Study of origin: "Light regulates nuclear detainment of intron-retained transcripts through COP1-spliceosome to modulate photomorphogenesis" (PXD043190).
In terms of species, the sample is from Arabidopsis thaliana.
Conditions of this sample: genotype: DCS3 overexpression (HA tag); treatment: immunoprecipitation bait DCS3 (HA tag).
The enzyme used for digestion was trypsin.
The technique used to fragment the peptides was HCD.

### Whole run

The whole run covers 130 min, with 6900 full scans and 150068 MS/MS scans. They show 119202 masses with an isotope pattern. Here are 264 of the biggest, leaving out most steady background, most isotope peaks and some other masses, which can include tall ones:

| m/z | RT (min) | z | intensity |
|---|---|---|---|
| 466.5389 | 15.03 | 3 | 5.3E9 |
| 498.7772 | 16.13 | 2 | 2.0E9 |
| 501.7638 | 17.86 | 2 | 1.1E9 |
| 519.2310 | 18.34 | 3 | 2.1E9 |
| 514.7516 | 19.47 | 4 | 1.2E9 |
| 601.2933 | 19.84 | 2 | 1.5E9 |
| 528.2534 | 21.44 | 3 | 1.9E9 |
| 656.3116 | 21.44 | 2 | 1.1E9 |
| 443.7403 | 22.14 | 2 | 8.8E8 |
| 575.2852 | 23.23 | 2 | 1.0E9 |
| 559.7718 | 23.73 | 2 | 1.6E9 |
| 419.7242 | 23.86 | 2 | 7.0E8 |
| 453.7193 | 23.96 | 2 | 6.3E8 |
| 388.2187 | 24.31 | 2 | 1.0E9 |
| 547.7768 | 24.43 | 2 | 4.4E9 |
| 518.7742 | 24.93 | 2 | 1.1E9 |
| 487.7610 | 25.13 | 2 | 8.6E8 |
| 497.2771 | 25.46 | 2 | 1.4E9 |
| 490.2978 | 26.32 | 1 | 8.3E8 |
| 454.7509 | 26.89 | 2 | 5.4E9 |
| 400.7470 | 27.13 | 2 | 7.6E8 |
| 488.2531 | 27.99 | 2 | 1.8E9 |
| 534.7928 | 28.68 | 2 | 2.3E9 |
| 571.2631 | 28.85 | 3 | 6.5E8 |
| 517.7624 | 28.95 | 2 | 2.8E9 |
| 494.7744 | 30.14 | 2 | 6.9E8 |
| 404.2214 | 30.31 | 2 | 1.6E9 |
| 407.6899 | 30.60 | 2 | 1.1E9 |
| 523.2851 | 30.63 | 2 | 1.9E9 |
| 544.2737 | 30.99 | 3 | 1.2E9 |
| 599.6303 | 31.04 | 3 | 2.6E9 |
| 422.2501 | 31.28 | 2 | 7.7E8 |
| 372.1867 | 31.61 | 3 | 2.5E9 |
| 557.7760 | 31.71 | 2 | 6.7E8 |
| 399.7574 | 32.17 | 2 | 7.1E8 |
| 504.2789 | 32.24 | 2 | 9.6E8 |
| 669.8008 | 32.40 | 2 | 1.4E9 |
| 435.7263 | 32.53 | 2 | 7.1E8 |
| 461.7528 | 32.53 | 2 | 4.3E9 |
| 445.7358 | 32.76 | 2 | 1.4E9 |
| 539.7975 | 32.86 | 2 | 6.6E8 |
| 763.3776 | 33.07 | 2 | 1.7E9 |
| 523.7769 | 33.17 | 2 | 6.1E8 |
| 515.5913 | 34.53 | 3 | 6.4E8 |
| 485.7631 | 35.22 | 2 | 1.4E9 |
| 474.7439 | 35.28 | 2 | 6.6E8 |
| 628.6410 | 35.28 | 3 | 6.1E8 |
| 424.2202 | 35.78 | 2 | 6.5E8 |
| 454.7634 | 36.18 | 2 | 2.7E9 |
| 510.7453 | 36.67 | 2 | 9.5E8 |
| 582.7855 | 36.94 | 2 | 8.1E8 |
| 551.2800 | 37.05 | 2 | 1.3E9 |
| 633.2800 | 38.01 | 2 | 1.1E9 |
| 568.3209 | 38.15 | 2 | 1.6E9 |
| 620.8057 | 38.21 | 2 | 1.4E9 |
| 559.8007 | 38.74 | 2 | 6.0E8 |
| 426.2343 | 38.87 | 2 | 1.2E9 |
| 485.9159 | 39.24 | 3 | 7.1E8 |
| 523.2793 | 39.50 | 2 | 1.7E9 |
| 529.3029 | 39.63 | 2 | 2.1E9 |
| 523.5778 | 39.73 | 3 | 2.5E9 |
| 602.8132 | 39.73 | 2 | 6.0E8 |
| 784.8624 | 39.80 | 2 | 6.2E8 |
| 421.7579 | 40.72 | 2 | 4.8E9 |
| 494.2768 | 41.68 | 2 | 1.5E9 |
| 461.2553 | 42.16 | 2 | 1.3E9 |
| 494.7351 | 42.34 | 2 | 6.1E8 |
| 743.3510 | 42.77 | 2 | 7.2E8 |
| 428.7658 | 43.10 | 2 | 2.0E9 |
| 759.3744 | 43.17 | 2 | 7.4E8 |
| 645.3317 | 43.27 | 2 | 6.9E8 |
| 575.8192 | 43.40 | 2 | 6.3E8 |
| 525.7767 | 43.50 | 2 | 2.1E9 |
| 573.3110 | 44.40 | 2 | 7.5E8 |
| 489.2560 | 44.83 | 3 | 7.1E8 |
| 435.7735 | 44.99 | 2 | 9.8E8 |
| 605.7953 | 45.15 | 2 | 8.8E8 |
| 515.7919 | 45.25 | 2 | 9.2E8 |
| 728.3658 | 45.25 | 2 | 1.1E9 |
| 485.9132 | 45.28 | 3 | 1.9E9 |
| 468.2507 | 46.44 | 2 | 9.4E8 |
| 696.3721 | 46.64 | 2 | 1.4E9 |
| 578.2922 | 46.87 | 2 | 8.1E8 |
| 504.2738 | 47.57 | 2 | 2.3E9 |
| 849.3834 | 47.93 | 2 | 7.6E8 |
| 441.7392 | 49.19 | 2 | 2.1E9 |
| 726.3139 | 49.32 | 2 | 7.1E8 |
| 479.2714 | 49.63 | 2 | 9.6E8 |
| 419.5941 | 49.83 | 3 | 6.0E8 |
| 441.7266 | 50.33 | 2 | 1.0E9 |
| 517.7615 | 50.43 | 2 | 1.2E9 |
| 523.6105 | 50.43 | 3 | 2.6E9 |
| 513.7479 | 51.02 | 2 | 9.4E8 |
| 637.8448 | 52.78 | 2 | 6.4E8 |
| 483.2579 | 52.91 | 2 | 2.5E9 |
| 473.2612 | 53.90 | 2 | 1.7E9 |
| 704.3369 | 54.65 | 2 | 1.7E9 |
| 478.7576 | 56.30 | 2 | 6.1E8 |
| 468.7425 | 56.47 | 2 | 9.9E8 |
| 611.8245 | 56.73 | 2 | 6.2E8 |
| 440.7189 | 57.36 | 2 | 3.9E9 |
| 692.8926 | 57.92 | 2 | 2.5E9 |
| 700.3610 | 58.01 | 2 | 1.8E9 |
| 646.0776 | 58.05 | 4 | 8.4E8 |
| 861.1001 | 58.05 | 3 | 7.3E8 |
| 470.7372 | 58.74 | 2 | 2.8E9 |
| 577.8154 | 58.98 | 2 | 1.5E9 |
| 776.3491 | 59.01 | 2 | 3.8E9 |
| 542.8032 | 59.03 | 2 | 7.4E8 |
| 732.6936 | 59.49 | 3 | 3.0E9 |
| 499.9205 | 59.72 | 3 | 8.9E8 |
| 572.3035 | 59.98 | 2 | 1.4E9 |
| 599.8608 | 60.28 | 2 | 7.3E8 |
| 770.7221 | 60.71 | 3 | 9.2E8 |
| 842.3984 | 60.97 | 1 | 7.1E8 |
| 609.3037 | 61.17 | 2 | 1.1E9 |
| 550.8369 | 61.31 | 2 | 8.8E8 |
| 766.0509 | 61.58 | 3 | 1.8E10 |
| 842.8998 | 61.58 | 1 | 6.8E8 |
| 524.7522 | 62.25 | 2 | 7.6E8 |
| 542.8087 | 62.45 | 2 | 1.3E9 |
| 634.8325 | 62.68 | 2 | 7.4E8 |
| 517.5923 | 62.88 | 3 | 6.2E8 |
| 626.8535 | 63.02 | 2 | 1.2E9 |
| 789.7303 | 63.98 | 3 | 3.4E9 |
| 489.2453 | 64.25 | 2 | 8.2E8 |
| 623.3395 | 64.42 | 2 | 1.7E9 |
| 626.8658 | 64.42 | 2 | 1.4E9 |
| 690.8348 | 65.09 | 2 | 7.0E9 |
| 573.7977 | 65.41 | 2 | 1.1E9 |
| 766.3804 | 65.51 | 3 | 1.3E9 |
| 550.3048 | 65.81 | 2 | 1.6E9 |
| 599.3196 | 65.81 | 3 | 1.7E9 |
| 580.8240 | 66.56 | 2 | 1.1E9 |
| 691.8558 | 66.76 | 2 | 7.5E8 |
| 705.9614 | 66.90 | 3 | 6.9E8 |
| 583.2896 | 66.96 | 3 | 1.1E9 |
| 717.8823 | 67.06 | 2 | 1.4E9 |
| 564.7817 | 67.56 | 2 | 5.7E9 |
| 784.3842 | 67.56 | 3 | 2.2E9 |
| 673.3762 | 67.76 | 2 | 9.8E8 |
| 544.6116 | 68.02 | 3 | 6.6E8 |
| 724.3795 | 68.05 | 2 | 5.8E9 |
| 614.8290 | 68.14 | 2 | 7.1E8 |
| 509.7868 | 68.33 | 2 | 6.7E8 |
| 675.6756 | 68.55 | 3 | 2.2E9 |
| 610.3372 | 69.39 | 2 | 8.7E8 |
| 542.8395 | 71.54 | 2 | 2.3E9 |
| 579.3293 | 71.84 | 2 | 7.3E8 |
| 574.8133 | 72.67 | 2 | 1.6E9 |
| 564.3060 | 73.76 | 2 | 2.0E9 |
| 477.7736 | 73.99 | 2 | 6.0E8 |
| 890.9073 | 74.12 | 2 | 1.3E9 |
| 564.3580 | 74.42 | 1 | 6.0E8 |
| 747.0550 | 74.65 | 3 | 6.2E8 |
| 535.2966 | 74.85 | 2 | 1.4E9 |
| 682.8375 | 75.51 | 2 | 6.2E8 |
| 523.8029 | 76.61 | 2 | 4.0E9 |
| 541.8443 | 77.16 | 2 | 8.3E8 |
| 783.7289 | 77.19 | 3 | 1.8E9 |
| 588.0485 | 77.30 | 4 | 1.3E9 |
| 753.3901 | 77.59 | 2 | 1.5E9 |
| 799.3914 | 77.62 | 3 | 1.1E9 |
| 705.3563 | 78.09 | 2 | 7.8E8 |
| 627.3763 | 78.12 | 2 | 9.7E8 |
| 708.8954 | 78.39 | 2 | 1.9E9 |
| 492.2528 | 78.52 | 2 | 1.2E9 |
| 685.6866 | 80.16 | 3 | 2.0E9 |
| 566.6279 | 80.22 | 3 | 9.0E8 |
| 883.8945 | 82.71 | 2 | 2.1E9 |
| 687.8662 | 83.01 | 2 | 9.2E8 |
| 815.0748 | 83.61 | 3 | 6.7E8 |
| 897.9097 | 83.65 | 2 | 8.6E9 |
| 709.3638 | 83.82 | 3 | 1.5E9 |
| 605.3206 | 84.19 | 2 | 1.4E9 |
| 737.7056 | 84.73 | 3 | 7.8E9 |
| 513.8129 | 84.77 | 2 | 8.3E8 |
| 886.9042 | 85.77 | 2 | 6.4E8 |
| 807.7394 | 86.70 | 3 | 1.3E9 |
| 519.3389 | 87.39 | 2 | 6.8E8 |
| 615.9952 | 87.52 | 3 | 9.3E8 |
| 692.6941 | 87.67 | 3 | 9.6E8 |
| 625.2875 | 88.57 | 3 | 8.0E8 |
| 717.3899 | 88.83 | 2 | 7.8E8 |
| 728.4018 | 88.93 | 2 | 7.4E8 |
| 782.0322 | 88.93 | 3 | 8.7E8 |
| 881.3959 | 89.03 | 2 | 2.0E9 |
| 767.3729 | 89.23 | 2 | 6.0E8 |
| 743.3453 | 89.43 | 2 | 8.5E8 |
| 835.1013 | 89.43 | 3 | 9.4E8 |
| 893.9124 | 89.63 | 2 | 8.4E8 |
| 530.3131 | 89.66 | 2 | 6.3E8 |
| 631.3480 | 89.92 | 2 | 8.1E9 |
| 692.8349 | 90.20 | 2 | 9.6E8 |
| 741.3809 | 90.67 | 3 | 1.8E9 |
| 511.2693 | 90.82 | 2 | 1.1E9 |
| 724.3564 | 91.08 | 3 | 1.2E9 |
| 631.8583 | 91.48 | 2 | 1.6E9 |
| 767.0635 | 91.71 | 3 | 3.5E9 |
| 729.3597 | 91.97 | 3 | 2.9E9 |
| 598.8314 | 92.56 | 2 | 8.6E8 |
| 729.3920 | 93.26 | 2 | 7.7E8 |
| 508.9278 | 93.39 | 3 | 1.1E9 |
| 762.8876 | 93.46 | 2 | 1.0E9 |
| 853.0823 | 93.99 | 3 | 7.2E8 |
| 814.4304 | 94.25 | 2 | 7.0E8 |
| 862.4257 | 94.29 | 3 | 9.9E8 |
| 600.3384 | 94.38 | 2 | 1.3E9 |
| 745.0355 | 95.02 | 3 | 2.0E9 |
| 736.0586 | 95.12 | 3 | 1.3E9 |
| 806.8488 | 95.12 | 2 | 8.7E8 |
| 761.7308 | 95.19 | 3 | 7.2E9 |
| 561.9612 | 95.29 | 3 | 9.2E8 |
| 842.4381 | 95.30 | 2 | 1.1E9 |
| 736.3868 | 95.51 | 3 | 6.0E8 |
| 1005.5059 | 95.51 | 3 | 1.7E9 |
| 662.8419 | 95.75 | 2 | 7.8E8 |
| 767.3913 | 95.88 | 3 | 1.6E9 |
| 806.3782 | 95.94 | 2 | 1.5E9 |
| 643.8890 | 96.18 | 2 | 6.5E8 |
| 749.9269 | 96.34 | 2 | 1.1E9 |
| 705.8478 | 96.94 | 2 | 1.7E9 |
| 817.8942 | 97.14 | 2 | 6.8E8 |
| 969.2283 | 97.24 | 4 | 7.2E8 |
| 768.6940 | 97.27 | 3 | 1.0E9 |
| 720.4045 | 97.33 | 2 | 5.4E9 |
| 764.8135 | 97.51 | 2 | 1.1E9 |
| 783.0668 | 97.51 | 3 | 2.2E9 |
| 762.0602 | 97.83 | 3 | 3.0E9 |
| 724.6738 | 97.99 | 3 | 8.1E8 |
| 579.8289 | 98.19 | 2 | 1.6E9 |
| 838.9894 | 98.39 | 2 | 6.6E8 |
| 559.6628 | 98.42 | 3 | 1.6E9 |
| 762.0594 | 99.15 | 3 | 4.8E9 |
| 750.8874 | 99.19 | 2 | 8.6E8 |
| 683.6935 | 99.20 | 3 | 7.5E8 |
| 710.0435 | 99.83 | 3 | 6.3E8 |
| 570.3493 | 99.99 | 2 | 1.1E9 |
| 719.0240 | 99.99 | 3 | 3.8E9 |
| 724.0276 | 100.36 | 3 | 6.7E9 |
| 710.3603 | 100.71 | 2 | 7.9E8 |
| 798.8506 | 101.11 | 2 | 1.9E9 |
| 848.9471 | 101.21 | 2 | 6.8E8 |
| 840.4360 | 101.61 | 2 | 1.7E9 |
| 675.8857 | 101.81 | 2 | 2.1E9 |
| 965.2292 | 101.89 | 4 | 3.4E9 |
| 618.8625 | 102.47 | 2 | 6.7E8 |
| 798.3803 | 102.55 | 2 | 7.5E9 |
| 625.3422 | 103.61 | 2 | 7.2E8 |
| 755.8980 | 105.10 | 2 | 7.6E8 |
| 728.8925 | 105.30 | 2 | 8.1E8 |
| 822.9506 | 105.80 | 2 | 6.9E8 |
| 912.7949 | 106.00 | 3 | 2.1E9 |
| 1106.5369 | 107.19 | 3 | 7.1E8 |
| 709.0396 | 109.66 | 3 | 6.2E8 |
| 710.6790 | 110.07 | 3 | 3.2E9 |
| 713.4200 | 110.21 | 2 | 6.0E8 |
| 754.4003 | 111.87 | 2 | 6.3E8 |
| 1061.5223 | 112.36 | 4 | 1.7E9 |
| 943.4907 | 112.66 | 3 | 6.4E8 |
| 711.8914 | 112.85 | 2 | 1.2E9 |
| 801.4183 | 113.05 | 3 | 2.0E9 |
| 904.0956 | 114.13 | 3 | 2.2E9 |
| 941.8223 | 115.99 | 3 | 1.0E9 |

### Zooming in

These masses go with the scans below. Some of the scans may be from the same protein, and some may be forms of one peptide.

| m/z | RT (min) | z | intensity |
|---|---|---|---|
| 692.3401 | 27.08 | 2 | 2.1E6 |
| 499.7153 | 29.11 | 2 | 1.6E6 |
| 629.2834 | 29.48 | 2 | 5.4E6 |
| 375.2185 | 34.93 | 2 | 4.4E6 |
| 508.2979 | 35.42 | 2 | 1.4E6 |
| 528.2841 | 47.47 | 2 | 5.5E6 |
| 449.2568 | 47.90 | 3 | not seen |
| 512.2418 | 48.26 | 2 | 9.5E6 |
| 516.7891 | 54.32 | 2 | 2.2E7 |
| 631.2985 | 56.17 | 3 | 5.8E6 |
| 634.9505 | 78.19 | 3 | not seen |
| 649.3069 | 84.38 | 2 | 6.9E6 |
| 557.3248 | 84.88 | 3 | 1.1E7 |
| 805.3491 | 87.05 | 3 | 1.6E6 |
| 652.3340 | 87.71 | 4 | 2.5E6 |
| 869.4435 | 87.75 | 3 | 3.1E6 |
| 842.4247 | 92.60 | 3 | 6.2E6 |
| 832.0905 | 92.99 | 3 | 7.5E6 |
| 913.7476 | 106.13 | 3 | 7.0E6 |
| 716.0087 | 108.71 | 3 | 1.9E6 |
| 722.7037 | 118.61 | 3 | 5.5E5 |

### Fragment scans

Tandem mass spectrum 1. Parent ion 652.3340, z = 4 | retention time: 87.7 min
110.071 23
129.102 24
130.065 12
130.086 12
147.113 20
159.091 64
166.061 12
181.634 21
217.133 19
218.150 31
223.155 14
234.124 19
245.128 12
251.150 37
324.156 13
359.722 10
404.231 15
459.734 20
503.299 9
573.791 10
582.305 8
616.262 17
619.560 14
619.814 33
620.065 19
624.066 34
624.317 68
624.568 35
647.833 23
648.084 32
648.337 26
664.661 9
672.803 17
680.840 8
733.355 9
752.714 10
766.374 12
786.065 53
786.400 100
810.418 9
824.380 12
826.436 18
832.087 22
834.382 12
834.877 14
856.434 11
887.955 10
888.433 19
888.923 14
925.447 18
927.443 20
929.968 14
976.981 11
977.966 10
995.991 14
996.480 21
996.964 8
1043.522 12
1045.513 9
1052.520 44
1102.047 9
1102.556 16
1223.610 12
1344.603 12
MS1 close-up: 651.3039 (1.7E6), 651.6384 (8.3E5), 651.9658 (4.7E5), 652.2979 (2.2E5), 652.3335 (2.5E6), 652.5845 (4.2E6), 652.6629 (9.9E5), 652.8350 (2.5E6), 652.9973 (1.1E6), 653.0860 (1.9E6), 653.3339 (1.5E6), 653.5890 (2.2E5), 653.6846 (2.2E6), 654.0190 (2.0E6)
Explained peaks:
147.113 → y1
218.150 → y2
404.231 → y3
503.299 → y4
733.355 → y6
766.374 → y13++
786.065 → y20+++
624.066 → y21++++
251.150 → b2
359.722 → b6++
887.955 → b15++
1052.520 → b18++
1102.047 → b19++
129.102 → y1-H2O
130.086 → y1-NH3
1043.522 → b18-H2O++
223.155 → a2
647.833 → precursor-H2O++++
648.084 → precursor-NH3++++
110.071 → immonium H
159.091 → immonium W
624.317 → y21++++ iso1
624.568 → y21++++ iso2
648.337 → precursor-NH3++++ iso1
786.400 → y20+++ iso1
1102.556 → b19++ iso1
Best candidate: LHTRPLLEDLDRDAEVDDVWAK (probable, 90%)
Source protein: Serine acetyltransferase 3, mitochondrial (SAT3, Q39218)

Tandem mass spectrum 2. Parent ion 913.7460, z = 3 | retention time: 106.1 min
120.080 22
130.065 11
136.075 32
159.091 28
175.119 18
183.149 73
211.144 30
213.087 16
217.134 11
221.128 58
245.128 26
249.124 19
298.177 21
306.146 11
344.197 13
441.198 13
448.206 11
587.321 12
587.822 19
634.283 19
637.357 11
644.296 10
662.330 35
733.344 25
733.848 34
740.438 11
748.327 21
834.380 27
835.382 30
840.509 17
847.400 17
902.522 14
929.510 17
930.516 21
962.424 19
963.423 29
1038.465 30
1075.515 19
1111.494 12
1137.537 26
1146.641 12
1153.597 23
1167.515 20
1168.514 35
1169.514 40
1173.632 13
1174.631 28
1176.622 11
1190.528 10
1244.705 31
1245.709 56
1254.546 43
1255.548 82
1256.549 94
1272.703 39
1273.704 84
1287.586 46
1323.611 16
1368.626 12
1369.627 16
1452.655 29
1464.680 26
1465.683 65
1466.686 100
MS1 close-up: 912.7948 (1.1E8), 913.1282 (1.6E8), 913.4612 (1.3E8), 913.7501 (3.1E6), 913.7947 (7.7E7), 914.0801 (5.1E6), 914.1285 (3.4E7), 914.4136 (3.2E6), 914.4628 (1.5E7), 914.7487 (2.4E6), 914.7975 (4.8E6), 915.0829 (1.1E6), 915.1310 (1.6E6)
Explained peaks: -
Best candidate: no confident match

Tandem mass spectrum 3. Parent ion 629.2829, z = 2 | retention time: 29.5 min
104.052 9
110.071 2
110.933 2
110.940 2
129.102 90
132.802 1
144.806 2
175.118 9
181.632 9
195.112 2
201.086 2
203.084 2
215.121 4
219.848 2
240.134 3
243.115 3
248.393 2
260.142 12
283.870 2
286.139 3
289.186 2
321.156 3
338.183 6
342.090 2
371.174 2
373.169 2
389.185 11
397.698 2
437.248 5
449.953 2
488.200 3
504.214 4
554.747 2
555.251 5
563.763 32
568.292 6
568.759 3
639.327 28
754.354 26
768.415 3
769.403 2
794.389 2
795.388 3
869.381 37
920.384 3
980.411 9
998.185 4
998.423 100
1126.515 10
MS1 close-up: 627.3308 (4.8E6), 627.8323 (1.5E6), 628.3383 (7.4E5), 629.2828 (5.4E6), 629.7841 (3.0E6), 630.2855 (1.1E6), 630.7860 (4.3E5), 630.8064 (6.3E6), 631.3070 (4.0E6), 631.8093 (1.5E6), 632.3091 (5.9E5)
Explained peaks:
175.118 → y1
338.183 → y2
437.248 → y3
568.292 → y4
639.327 → y5
754.354 → y6
869.381 → y7
998.423 → y8
1126.515 → y9
563.763 → y9++
260.142 → b2
389.185 → b3
504.214 → b4
920.384 → b8
321.156 → y2-NH3
980.411 → y8-H2O
555.251 → y9-NH3++
243.115 → b2-NH3
371.174 → b3-H2O
203.084 → int AM
373.169 → int KED
488.200 → int KEDD
104.052 → immonium M
Best candidate: MKEDDAMVYR (confident, 99%)
Source protein: AB hydrolase-1 domain-containing protein (AXX17_At4g14470, A0A178UU19)

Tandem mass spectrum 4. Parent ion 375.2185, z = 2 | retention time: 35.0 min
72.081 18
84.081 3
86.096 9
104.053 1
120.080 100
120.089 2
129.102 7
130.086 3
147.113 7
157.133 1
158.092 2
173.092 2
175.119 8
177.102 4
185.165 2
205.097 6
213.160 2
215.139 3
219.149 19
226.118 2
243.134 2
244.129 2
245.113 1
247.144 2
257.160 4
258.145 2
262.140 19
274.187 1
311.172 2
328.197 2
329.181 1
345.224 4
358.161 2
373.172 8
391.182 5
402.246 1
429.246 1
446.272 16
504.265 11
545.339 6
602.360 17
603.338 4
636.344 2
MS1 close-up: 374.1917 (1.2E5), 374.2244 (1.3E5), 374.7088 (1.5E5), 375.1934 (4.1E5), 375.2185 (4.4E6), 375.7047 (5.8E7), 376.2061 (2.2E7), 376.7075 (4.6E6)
Explained peaks:
175.119 → y1
274.187 → y2
345.224 → y3
446.272 → y4
545.339 → y5
602.360 → y6
205.097 → b2
158.092 → y1-NH3
257.160 → y2-NH3
328.197 → y3-NH3
429.246 → y4-NH3
177.102 → a2
173.092 → int TA
258.145 → int GVT
329.181 → int GVTA
72.081 → immonium V
120.080 → immonium F
Best candidate: FGVTAVR (probable, 95%)
Source protein: Alpha/beta-Hydrolases superfamily protein (At3g10840, A4IJ41)

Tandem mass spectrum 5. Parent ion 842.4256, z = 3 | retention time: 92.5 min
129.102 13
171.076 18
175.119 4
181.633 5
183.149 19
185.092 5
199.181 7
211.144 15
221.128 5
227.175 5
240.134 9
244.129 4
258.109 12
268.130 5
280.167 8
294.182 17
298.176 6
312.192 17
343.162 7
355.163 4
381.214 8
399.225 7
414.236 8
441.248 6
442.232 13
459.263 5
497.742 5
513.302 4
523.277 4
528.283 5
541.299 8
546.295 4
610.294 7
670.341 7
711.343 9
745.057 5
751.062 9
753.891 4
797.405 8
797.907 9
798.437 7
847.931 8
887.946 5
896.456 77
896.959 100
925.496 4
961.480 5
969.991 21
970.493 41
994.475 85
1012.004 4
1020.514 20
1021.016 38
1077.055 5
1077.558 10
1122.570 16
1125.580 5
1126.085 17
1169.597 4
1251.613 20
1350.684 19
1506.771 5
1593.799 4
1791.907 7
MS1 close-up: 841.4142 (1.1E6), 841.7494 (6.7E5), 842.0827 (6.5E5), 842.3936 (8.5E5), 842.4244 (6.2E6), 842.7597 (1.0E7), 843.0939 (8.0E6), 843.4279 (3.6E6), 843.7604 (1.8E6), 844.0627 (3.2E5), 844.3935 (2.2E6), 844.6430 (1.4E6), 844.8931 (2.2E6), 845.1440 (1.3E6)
Explained peaks:
175.119 → y1
610.294 → y5
711.343 → y6
994.475 → y8
497.742 → y8++
1122.570 → y9
1251.613 → y10
1350.684 → y11
1506.771 → y13
753.891 → y13++
1593.799 → y14
797.405 → y14++
847.931 → y15++
1791.907 → y16
896.456 → y16++
969.991 → y17++
1020.514 → y18++
1077.055 → y19++
1125.580 → y20++
887.946 → y16-NH3++
961.480 → y17-NH3++
1012.004 → y18-NH3++
171.076 → b2-H2O
258.109 → b3-H2O
355.163 → b4-H2O
183.149 → int PL-CO
185.092 → int SP
211.144 → int PL
244.129 → int SGV
280.167 → int SPL-H2O
294.182 → int PLT-H2O
298.176 → int SPL
312.192 → int PLT
343.162 → int PTSG
399.225 → int TSPL
442.232 → int PTSGV
459.263 → int PLTF
541.299 → int PTSGVV
797.907 → y14++ iso1
896.959 → y16++ iso1
970.493 → y17++ iso1
1021.016 → y18++ iso1
1077.558 → y19++ iso1
Best candidate: STSPLTFPTSGVVEKPWTSYNAR (confident, 99%)
Source protein: Carbamoyl phosphate synthase small chain, chloroplastic (CARA, Q9LVW7)

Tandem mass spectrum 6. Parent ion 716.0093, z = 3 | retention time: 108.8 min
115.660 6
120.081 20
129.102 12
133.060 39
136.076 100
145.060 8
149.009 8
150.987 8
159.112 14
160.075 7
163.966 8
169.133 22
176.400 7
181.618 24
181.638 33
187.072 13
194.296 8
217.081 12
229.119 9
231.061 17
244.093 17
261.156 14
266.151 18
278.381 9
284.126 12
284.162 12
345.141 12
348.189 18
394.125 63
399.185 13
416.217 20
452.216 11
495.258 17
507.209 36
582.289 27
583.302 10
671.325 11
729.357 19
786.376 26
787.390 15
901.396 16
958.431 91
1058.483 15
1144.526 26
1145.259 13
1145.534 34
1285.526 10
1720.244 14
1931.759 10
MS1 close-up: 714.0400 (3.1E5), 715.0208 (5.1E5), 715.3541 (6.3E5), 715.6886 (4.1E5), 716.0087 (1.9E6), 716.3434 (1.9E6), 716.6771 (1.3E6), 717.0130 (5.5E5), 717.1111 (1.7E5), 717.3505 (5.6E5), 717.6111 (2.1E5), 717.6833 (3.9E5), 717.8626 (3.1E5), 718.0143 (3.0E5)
Explained peaks:
261.156 → y3
348.189 → y4
495.258 → y5
582.289 → y6
729.357 → y7
786.376 → y8
901.396 → y9
958.431 → y10
1144.526 → y12
231.061 → b2
394.125 → b3
507.209 → b4
129.102 → y1-H2O
145.060 → int SG
187.072 → int DA
229.119 → int ID
266.151 → int PVS-H2O
284.126 → int DAP
284.162 → int PVS
120.081 → immonium F
136.076 → immonium Y
1145.534 → y12 iso1
Best candidate: DDYLIDAPVSVGDGFSFSGGK (probable, 90%)
Source protein: AB hydrolase-1 domain-containing protein (AXX17_At4g14470, A0A178UU19)

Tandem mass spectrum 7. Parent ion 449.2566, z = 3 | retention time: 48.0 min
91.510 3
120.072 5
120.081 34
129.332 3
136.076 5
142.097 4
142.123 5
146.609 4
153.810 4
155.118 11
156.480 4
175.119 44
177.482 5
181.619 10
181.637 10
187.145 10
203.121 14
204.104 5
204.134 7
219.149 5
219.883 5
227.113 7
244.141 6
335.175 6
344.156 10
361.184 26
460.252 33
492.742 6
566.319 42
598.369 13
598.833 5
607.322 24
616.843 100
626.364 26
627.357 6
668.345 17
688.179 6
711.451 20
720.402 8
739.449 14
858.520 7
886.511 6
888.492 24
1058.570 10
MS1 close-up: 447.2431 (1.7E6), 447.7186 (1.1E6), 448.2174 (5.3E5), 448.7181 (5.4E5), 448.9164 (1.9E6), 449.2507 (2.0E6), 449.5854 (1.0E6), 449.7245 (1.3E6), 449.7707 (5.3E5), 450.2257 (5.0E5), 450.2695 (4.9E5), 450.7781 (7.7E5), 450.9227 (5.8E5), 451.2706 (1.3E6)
Explained peaks:
175.119 → y1
361.184 → y3
460.252 → y4
607.322 → y5
720.402 → y6
888.492 → y8
566.319 → y10++
616.843 → y11++
626.364 → b6
739.449 → b7
886.511 → b8
344.156 → y3-NH3
187.145 → a2
598.369 → a6
711.451 → a7
858.520 → a8
244.141 → int SR
120.081 → immonium F
Best candidate: ITSRPAIFVADR (confident, 99%)
Source protein: Cytochrome P450 89A2 (CYP89A2, Q42602)

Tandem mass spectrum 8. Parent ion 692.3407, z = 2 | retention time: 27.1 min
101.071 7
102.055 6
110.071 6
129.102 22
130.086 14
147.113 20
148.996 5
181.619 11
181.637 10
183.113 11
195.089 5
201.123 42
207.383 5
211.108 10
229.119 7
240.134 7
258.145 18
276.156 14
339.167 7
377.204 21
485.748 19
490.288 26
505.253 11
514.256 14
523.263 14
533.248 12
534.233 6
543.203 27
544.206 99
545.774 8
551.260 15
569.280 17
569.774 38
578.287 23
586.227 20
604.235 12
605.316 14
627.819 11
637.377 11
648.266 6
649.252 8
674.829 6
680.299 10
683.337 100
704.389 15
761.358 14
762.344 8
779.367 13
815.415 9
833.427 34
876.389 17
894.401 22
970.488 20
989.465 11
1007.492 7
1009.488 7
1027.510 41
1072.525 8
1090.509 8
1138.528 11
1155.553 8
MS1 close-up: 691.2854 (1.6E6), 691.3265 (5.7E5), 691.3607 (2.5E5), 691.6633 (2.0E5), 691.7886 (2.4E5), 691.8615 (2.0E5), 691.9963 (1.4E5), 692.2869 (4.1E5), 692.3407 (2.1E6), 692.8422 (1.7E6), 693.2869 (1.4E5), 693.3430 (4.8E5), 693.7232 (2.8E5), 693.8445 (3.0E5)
Explained peaks:
147.113 → y1
276.156 → y2
377.204 → y3
490.288 → y4
605.316 → y5
704.389 → y6
833.427 → y7
970.488 → y8
485.748 → y8++
1027.510 → y9
514.256 → y9++
1155.553 → y10
578.287 → y10++
627.819 → y11++
229.119 → b2
551.260 → b5
680.299 → b6
779.367 → b7
894.401 → b8
1007.492 → b9
129.102 → y1-H2O
130.086 → y1-NH3
258.145 → y2-H2O
815.415 → y7-H2O
1009.488 → y9-H2O
505.253 → y9-H2O++
1138.528 → y10-NH3
569.280 → y10-H2O++
569.774 → y10-NH3++
211.108 → b2-H2O
339.167 → b3-H2O
533.248 → b5-H2O
534.233 → b5-NH3
761.358 → b7-H2O
762.344 → b7-NH3
876.389 → b8-H2O
989.465 → b9-H2O
1090.509 → b10-H2O
102.055 → a1
201.123 → a2
523.263 → a5
683.337 → precursor-H2O++
195.089 → int GH
101.071 → immonium Q
110.071 → immonium H
Best candidate: EVQGHEVDLTEK (confident, 99%)
Source protein: Cytochrome P450 89A2 (CYP89A2, Q42602)

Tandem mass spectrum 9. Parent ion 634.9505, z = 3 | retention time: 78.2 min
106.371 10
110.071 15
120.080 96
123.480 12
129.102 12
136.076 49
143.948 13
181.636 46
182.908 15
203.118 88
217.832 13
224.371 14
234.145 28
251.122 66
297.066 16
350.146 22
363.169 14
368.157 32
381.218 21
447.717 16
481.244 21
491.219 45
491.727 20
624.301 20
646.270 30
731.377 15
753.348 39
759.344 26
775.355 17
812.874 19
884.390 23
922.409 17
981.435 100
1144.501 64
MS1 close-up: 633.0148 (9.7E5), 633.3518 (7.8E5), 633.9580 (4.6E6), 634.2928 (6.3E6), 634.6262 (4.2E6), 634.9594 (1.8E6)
Explained peaks:
234.145 → y2
381.218 → y3
624.301 → y5
753.348 → y6
884.390 → y7
981.435 → y8
491.219 → y8++
1144.501 → y9
812.874 → y13++
646.270 → b5
759.344 → b6
922.409 → b7
129.102 → y1-H2O
251.122 → a2
350.146 → int ETH-H2O
368.157 → int ETH
481.244 → int ETHI
110.071 → immonium H
120.080 → immonium F
136.076 → immonium Y
Best candidate: FMETHIYPMENEFSK (confident, 99%)
Source protein: Probable acyl-CoA dehydrogenase IBR3 (IBR3, Q8RWZ3)

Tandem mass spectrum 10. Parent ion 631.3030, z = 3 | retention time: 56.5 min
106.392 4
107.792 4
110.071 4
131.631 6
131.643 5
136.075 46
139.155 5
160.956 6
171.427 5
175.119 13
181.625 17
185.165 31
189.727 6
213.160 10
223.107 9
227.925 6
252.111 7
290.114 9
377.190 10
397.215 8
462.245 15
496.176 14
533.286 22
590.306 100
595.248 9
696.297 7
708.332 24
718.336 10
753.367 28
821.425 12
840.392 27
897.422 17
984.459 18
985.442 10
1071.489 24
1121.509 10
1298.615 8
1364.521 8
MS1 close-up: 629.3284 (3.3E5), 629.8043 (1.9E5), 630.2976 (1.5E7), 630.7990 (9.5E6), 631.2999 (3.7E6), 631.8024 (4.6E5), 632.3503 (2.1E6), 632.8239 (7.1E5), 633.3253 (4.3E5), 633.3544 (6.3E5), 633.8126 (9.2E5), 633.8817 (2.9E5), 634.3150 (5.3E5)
Explained peaks:
175.119 → y1
462.245 → y3
533.286 → y4
590.306 → y5
753.367 → y6
377.190 → y6++
840.392 → y7
897.422 → y8
984.459 → y9
1071.489 → y10
1298.615 → y12
718.336 → y13++
213.160 → b2
708.332 → b6
821.425 → b7
1121.509 → b11-H2O
185.165 → a2
252.111 → int HN
496.176 → int DEHN
110.071 → immonium H
136.075 → immonium Y
Best candidate: IVDEHNISSGSYGATWR (confident, 99%)
Source protein: Cytochrome P450 89A2 (CYP89A2, Q42602)

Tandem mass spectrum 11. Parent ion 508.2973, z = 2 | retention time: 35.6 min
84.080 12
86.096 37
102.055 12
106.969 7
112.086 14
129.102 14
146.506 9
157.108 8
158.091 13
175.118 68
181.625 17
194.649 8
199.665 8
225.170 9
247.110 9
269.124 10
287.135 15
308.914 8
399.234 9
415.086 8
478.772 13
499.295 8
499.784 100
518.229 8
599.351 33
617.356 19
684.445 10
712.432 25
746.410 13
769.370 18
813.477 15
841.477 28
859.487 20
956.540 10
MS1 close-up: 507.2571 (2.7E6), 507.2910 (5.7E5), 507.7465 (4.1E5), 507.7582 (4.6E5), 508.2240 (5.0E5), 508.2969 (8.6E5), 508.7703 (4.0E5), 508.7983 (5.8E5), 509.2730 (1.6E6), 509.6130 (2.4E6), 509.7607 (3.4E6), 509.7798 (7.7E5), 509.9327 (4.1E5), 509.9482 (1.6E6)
Explained peaks:
175.118 → y1
617.356 → y5
746.410 → y6
859.487 → y7
399.234 → b3
599.351 → b5
712.432 → b6
841.477 → b7
157.108 → y1-H2O
158.091 → y1-NH3
287.135 → y2-NH3
813.477 → a7
499.295 → precursor-H2O++
499.784 → precursor-NH3++
86.096 → immonium L/I
102.055 → immonium E
112.086 → immonium R-NH3
Best candidate: RIESLIER (confident, 99%)
Source protein: Cullin-3A (CUL3A, Q9ZVH4) (or a close relative)

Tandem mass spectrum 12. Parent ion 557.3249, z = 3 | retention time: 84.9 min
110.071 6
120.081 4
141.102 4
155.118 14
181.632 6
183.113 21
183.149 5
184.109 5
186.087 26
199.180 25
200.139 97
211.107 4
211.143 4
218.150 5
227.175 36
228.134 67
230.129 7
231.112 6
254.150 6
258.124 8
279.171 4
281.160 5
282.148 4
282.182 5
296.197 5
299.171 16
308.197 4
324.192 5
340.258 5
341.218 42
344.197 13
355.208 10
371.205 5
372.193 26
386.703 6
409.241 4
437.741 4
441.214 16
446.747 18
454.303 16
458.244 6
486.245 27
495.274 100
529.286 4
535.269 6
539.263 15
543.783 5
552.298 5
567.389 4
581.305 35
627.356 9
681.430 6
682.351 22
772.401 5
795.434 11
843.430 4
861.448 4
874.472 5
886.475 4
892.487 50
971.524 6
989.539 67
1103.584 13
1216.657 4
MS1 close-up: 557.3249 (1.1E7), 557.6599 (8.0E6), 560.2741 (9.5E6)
Explained peaks:
218.150 → y2
355.208 → y3
581.305 → y5
682.351 → y6
795.434 → y7
892.487 → y8
446.747 → y8++
989.539 → y9
495.274 → y9++
1103.584 → y10
552.298 → y10++
228.134 → b2
341.218 → b3
454.303 → b4
567.389 → b5
681.430 → b6
282.148 → y5-H2O++
874.472 → y8-H2O
437.741 → y8-H2O++
971.524 → y9-H2O
543.783 → y10-NH3++
211.107 → b2-NH3
324.192 → b3-NH3
200.139 → a2
183.149 → int PL-CO
199.180 → int LI-CO
211.143 → int PL
227.175 → int LI
308.197 → int PPL
340.258 → int LIL
409.241 → int PPLT
110.071 → immonium H
Best candidate: NLILLNPPLTPEHAK (confident, 99%)
Source protein: AB hydrolase-1 domain-containing protein (AXX17_At4g14470, A0A178UU19)

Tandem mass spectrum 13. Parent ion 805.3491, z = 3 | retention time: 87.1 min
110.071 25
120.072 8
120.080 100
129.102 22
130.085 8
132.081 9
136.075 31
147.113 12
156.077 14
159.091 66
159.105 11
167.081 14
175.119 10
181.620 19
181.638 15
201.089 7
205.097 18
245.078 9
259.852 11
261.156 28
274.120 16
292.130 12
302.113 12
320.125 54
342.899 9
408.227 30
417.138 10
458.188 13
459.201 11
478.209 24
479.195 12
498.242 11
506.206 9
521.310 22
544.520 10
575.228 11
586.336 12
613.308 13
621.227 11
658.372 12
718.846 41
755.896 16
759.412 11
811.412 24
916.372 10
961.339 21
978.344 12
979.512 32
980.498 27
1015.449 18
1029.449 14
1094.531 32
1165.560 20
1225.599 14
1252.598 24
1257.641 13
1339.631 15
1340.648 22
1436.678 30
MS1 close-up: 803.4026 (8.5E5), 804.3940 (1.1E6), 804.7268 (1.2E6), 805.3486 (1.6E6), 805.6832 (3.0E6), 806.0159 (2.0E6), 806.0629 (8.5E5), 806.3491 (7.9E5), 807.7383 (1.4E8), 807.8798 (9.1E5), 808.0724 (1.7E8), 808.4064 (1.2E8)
Explained peaks:
147.113 → y1
261.156 → y2
408.227 → y3
521.310 → y4
658.372 → y5
759.412 → y6
979.512 → y8
1094.531 → y9
1165.560 → y10
1252.598 → y11
1339.631 → y12
1436.678 → y13
718.846 → y13++
205.097 → b2
320.125 → b3
506.206 → b4
621.227 → b5
978.344 → b8
129.102 → y1-H2O
130.085 → y1-NH3
302.113 → b3-H2O
961.339 → b8-NH3
292.130 → a3
478.209 → a4
245.078 → int DE
417.138 → int DWD
458.188 → int PSSAD
459.201 → int GYTH
110.071 → immonium H
120.080 → immonium F
136.075 → immonium Y
159.091 → immonium W
Best candidate: FGDWDENNPSSADGYTHIFNK (confident, 99%)
Source protein: RPM1-interacting protein 4 (RIN4, Q8GYN5)

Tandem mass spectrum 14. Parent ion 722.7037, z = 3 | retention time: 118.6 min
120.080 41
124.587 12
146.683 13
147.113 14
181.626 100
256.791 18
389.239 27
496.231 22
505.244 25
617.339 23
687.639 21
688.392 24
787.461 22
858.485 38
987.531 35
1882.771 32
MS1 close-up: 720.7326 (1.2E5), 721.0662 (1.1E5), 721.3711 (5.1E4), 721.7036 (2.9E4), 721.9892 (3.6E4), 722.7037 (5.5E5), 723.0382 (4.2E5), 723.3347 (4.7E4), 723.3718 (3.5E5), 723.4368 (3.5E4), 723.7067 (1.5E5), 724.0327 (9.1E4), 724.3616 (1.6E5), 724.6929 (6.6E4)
Explained peaks:
147.113 → y1
389.239 → y3
617.339 → y5
688.392 → y6
787.461 → y7
858.485 → y8
987.531 → y9
120.080 → immonium F
Best candidate: TM[+15.9949]VFANTVEAVEAVADILEK (probable, 90%)
Source protein: DEAD-box ATP-dependent RNA helicase 22 (RH22, Q944S1)

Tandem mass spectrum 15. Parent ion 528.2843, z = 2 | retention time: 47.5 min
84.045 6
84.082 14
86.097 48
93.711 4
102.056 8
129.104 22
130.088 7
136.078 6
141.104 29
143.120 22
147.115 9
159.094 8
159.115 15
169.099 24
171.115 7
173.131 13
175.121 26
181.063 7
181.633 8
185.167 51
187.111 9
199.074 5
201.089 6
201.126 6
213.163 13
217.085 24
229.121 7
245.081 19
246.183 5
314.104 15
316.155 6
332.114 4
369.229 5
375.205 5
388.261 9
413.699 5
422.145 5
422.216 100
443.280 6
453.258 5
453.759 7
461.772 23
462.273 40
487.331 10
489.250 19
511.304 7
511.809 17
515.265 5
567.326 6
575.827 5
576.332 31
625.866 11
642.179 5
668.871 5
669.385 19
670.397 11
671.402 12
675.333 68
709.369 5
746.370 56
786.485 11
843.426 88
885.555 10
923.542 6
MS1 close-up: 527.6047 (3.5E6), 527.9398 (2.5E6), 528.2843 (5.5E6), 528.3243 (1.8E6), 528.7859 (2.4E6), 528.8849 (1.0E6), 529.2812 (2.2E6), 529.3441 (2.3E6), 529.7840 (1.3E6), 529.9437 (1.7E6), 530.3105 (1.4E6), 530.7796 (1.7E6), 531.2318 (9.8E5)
Explained peaks:
175.121 → y1
375.205 → y3
489.250 → y4
675.333 → y5
746.370 → y6
843.426 → y7
422.216 → y7++
213.163 → b2
413.699 → y7-NH3++
185.167 → a2
141.104 → int PA-CO
169.099 → int PA
201.089 → int AE
84.045 → immonium E-H2O
86.097 → immonium L/I
102.056 → immonium E
159.094 → immonium W
Best candidate: IVPAWNAER (confident, 99%)
Source protein: Alpha/beta-Hydrolases superfamily protein (At3g10840, A4IJ41)

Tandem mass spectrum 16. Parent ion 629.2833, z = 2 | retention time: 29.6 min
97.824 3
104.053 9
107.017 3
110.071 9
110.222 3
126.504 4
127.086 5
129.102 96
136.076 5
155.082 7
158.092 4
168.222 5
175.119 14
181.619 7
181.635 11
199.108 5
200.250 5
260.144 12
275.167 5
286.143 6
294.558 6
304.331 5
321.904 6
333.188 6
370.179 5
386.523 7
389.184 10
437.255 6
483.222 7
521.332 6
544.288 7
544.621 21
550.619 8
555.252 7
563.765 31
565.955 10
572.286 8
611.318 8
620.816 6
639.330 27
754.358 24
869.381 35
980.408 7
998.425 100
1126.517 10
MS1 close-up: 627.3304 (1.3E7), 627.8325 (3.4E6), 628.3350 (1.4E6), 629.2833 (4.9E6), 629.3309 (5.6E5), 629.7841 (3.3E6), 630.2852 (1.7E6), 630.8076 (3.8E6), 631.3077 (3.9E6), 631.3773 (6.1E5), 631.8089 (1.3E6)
The same precursor as scan 3 and at about the same time. Shared peaks include scan 3's y1, y3, y5, y6, y7, y8, y9 and y9++.
Explained peaks:
175.119 → y1
437.255 → y3
639.330 → y5
754.358 → y6
869.381 → y7
998.425 → y8
1126.517 → y9
563.765 → y9++
260.144 → b2
389.184 → b3
158.092 → y1-NH3
980.408 → y8-H2O
555.252 → y9-NH3++
104.053 → immonium M
136.076 → immonium Y
Best candidate: MKEDDAMVYR (confident, 99%)
Source protein: AB hydrolase-1 domain-containing protein (AXX17_At4g14470, A0A178UU19)

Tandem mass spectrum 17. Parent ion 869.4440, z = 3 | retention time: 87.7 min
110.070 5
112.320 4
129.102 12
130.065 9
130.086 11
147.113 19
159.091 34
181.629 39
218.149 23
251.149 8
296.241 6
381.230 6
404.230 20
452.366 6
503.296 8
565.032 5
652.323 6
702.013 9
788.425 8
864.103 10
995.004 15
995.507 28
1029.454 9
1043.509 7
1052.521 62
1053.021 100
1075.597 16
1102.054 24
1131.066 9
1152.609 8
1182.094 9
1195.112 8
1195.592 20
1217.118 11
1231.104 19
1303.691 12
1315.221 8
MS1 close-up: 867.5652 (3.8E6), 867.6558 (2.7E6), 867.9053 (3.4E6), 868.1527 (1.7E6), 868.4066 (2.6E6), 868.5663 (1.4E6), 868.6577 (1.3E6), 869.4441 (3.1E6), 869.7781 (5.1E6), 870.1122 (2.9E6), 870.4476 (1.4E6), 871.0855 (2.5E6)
Same neutral mass as scan 1, in a different charge state and at about the same time. Shared peaks include that scan's b2, b18++, b19++, y1, y2, y3 and y4.
Explained peaks:
147.113 → y1
218.149 → y2
404.230 → y3
503.296 → y4
652.323 → y11++
251.149 → b2
1075.597 → b9
1303.691 → b11
995.004 → b17++
1052.521 → b18++
1102.054 → b19++
1195.112 → b20++
129.102 → y1-H2O
130.086 → y1-NH3
1043.509 → b18-H2O++
110.070 → immonium H
159.091 → immonium W
995.507 → b17++ iso1
1053.021 → b18++ iso1
Best candidate: LHTRPLLEDLDRDAEVDDVWAK (probable, 90%)
Source protein: Serine acetyltransferase 3, mitochondrial (SAT3, Q39218)

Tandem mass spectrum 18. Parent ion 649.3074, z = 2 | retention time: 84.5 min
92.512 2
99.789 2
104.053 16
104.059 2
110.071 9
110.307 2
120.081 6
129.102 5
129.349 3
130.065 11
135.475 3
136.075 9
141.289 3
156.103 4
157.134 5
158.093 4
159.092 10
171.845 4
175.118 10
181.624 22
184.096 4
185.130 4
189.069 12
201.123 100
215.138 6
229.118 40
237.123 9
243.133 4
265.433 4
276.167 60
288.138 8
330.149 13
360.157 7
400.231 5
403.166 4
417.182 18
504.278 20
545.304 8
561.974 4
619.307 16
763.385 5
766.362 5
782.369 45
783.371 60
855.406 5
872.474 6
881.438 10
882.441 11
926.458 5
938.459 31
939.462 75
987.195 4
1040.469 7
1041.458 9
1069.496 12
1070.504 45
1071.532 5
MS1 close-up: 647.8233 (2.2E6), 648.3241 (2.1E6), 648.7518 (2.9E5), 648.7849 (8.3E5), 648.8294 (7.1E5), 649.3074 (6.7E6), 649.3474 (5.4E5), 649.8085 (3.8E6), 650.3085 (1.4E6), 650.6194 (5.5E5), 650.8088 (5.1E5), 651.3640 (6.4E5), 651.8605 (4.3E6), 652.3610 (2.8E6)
Explained peaks:
175.118 → y1
276.167 → y2
504.278 → y4
619.307 → y5
782.369 → y6
881.438 → y7
938.459 → y8
1069.496 → y9
229.118 → b2
360.157 → b3
417.182 → b4
158.093 → y1-NH3
201.123 → a2
189.069 → int MG
288.138 → int MGV
104.053 → immonium M
136.075 → immonium Y
Best candidate: DIMGVYDLDTR (confident, 99%)
Source protein: Carbamoyl phosphate synthase small chain, chloroplastic (CARA, Q9LVW7)

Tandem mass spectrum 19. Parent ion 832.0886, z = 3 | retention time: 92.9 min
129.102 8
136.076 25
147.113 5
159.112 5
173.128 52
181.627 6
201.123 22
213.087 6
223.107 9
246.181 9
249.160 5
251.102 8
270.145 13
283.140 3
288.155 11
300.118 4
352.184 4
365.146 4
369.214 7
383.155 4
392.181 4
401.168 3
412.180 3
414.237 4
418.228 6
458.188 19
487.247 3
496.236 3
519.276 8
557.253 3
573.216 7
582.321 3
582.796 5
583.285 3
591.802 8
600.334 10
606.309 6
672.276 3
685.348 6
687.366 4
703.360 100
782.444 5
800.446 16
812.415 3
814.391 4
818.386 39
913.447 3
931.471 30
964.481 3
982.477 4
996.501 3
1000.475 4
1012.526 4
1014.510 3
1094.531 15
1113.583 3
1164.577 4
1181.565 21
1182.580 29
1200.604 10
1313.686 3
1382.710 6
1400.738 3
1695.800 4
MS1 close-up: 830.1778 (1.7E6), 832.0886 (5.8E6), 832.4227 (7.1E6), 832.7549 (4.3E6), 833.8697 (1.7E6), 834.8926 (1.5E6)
Explained peaks:
147.113 → y1
246.181 → y2
418.228 → y4
519.276 → y5
606.309 → y6
703.360 → y7
352.184 → y7++
818.386 → y8
931.471 → y9
1094.531 → y10
1181.565 → y11
201.123 → b2
288.155 → b3
687.366 → b7
800.446 → b8
1012.526 → b10
1200.604 → b12
1313.686 → b13
1400.738 → b14
129.102 → y1-H2O
685.348 → y7-H2O
270.145 → b3-H2O
369.214 → b4-H2O
782.444 → b8-H2O
591.802 → b12-H2O++
1382.710 → b14-H2O
173.128 → a2
213.087 → int PD
223.107 → int SY-CO
251.102 → int SY
300.118 → int PDS
392.181 → int YLD
401.168 → int PDST
414.237 → int GDKL
458.188 → int PSTGD
557.253 → int PSTGDV
136.076 → immonium Y
Best candidate: SISVGDKLPDSTLSYLDPSTGDVK (confident, 99%)
Source protein: Peroxiredoxin-2E, chloroplastic (PRXIIE, Q949U7)

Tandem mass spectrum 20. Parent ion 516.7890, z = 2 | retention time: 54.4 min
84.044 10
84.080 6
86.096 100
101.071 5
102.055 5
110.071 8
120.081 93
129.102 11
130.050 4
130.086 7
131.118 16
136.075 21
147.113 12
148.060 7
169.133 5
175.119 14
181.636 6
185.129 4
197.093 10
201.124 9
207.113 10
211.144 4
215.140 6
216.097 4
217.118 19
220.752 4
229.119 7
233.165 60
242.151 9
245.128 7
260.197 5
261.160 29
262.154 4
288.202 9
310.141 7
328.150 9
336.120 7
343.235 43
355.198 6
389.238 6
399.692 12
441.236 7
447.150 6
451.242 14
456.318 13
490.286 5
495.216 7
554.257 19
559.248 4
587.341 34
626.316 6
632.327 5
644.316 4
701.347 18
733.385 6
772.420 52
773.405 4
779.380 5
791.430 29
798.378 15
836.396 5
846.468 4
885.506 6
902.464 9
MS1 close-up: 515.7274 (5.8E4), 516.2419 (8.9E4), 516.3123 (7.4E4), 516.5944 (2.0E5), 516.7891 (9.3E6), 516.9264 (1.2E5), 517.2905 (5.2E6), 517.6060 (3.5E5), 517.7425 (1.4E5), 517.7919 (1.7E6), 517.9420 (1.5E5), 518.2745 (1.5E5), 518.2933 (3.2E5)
Explained peaks:
147.113 → y1
260.197 → y2
389.238 → y3
490.286 → y4
587.341 → y5
772.420 → y7
885.506 → y8
261.160 → b2
129.102 → y1-H2O
130.086 → y1-NH3
233.165 → a2
185.129 → int LA
310.141 → int PTE-H2O
328.150 → int PTE
441.236 → int PTEI
84.044 → immonium E-H2O
84.080 → immonium K-NH3
86.096 → immonium L/I
102.055 → immonium E
120.081 → immonium F
Best candidate: FLANPTEIK (confident, 99%)
Source protein: Cullin-3A (CUL3A, Q9ZVH4) (or a close relative)

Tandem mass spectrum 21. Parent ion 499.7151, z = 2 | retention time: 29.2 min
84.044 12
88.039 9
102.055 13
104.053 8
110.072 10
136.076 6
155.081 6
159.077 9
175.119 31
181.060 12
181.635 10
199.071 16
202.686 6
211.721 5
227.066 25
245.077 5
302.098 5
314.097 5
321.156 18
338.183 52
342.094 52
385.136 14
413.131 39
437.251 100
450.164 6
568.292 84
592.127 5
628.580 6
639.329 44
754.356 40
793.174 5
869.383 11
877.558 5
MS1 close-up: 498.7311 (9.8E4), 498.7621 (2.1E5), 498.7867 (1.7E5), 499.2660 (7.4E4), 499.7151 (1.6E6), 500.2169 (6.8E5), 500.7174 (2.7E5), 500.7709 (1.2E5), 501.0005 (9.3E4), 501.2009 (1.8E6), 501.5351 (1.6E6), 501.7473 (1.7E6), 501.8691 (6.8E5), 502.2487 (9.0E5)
Compared with scan 3, the neutral mass is about 259.14 Da lighter. Shared peaks include that scan's y1, y2, y3, y4, y5, y6 and y7. Moved by the same mass: scan 3's b4 to 245.077 (b2 here).
Explained peaks:
175.119 → y1
338.183 → y2
437.251 → y3
568.292 → y4
639.329 → y5
754.356 → y6
869.383 → y7
245.077 → b2
321.156 → y2-NH3
227.066 → b2-H2O
342.094 → b3-H2O
413.131 → b4-H2O
102.055 → a1
302.098 → int DDA
84.044 → immonium E-H2O
88.039 → immonium D
104.053 → immonium M
136.076 → immonium Y
Best candidate: EDDAMVYR (confident, 99%)
Source protein: AB hydrolase-1 domain-containing protein (AXX17_At4g14470, A0A178UU19)

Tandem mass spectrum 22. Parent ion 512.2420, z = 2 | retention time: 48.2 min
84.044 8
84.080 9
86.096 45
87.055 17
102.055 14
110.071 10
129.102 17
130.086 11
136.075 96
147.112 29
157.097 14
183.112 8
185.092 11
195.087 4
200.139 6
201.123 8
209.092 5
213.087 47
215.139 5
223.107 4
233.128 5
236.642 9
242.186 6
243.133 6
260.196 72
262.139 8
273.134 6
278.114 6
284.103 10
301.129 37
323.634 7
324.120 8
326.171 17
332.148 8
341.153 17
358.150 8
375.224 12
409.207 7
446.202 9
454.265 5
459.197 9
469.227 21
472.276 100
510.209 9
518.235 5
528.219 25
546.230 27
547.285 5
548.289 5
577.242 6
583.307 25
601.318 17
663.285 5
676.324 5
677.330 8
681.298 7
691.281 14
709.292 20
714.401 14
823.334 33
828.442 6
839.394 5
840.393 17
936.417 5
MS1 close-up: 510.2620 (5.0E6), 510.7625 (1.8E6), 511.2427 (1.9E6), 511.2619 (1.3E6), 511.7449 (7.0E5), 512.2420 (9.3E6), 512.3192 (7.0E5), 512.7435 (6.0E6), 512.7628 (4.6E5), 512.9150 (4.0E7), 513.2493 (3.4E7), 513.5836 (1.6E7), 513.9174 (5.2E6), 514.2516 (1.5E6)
Explained peaks:
147.112 → y1
262.139 → y2
547.285 → y4
676.324 → y5
839.394 → y6
185.092 → b2
129.102 → y1-H2O
130.086 → y1-NH3
157.097 → a2
84.044 → immonium E-H2O
84.080 → immonium K-NH3
102.055 → immonium E
136.075 → immonium Y
Best candidate: SPYEWVDK (confident, 99%)
Source protein: Carbamoyl phosphate synthase small chain, chloroplastic (CARA, Q9LVW7)

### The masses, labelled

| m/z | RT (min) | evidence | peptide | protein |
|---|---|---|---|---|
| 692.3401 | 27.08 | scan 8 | EVQGHEVDLTEK | CYP89A2 |
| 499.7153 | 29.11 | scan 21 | EDDAMVYR | AB hydrolase-1 domain-containing protein (A0A178UU19) |
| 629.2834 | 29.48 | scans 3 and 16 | MKEDDAMVYR | AB hydrolase-1 domain-containing protein (A0A178UU19) |
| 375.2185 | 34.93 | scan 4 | FGVTAVR | Alpha/beta-Hydrolases superfamily protein (A4IJ41) |
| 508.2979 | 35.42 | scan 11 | RIESLIER | CUL3A (or a close relative) |
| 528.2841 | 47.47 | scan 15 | IVPAWNAER | Alpha/beta-Hydrolases superfamily protein (A4IJ41) |
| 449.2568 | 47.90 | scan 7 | ITSRPAIFVADR | CYP89A2 |
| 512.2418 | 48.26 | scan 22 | SPYEWVDK | CARA |
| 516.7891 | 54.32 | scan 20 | FLANPTEIK | CUL3A (or a close relative) |
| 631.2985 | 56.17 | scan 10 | IVDEHNISSGSYGATWR | CYP89A2 |
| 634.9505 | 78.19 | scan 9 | FMETHIYPMENEFSK | IBR3 |
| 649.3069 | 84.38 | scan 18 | DIMGVYDLDTR | CARA |
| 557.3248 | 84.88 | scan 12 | NLILLNPPLTPEHAK | AB hydrolase-1 domain-containing protein (A0A178UU19) |
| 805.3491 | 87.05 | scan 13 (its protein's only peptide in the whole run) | FGDWDENNPSSADGYTHIFNK | RIN4 (rests on one peptide) |
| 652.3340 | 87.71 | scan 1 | LHTRPLLEDLDRDAEVDDVWAK | SAT3 |
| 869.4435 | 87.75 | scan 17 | LHTRPLLEDLDRDAEVDDVWAK | SAT3 |
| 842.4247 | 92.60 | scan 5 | STSPLTFPTSGVVEKPWTSYNAR | CARA |
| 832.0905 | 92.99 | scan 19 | SISVGDKLPDSTLSYLDPSTGDVK | PRXIIE |
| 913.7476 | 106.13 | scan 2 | unknown | - |
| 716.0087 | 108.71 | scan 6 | DDYLIDAPVSVGDGFSFSGGK | AB hydrolase-1 domain-containing protein (A0A178UU19) |
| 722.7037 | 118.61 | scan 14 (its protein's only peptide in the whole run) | TM[+15.9949]VFANTVEAVEAVADILEK | RH22 (rests on one peptide) |

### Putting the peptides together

- Scans 3, 6, 12, 16 and 21: 4 peptides of AB hydrolase-1 domain-containing protein (AXX17_At4g14470, A0A178UU19). These scans cover residues 51-71, 255-269 and 306-315 of its 418 residues.
- Scans 4 and 15: 2 peptides of Alpha/beta-Hydrolases superfamily protein (At3g10840, A4IJ41). These scans cover residues 324-330 and 401-409 of its 466 residues.
- Scans 5, 18 and 22: 3 peptides of Carbamoyl phosphate synthase small chain, chloroplastic (CARA, Q9LVW7). These scans cover residues 37-59, 159-169 and 218-225 of its 430 residues.
- Scans 7, 8 and 10: 3 peptides of Cytochrome P450 89A2 (CYP89A2, Q42602). These scans cover residues 73-84, 110-126 and 474-485 of its 506 residues.
- Scans 11 and 20: 2 peptides of Cullin-3A (CUL3A, Q9ZVH4). These scans cover residues 698-706 and 708-715 of its 732 residues. Each could also come from a close relative.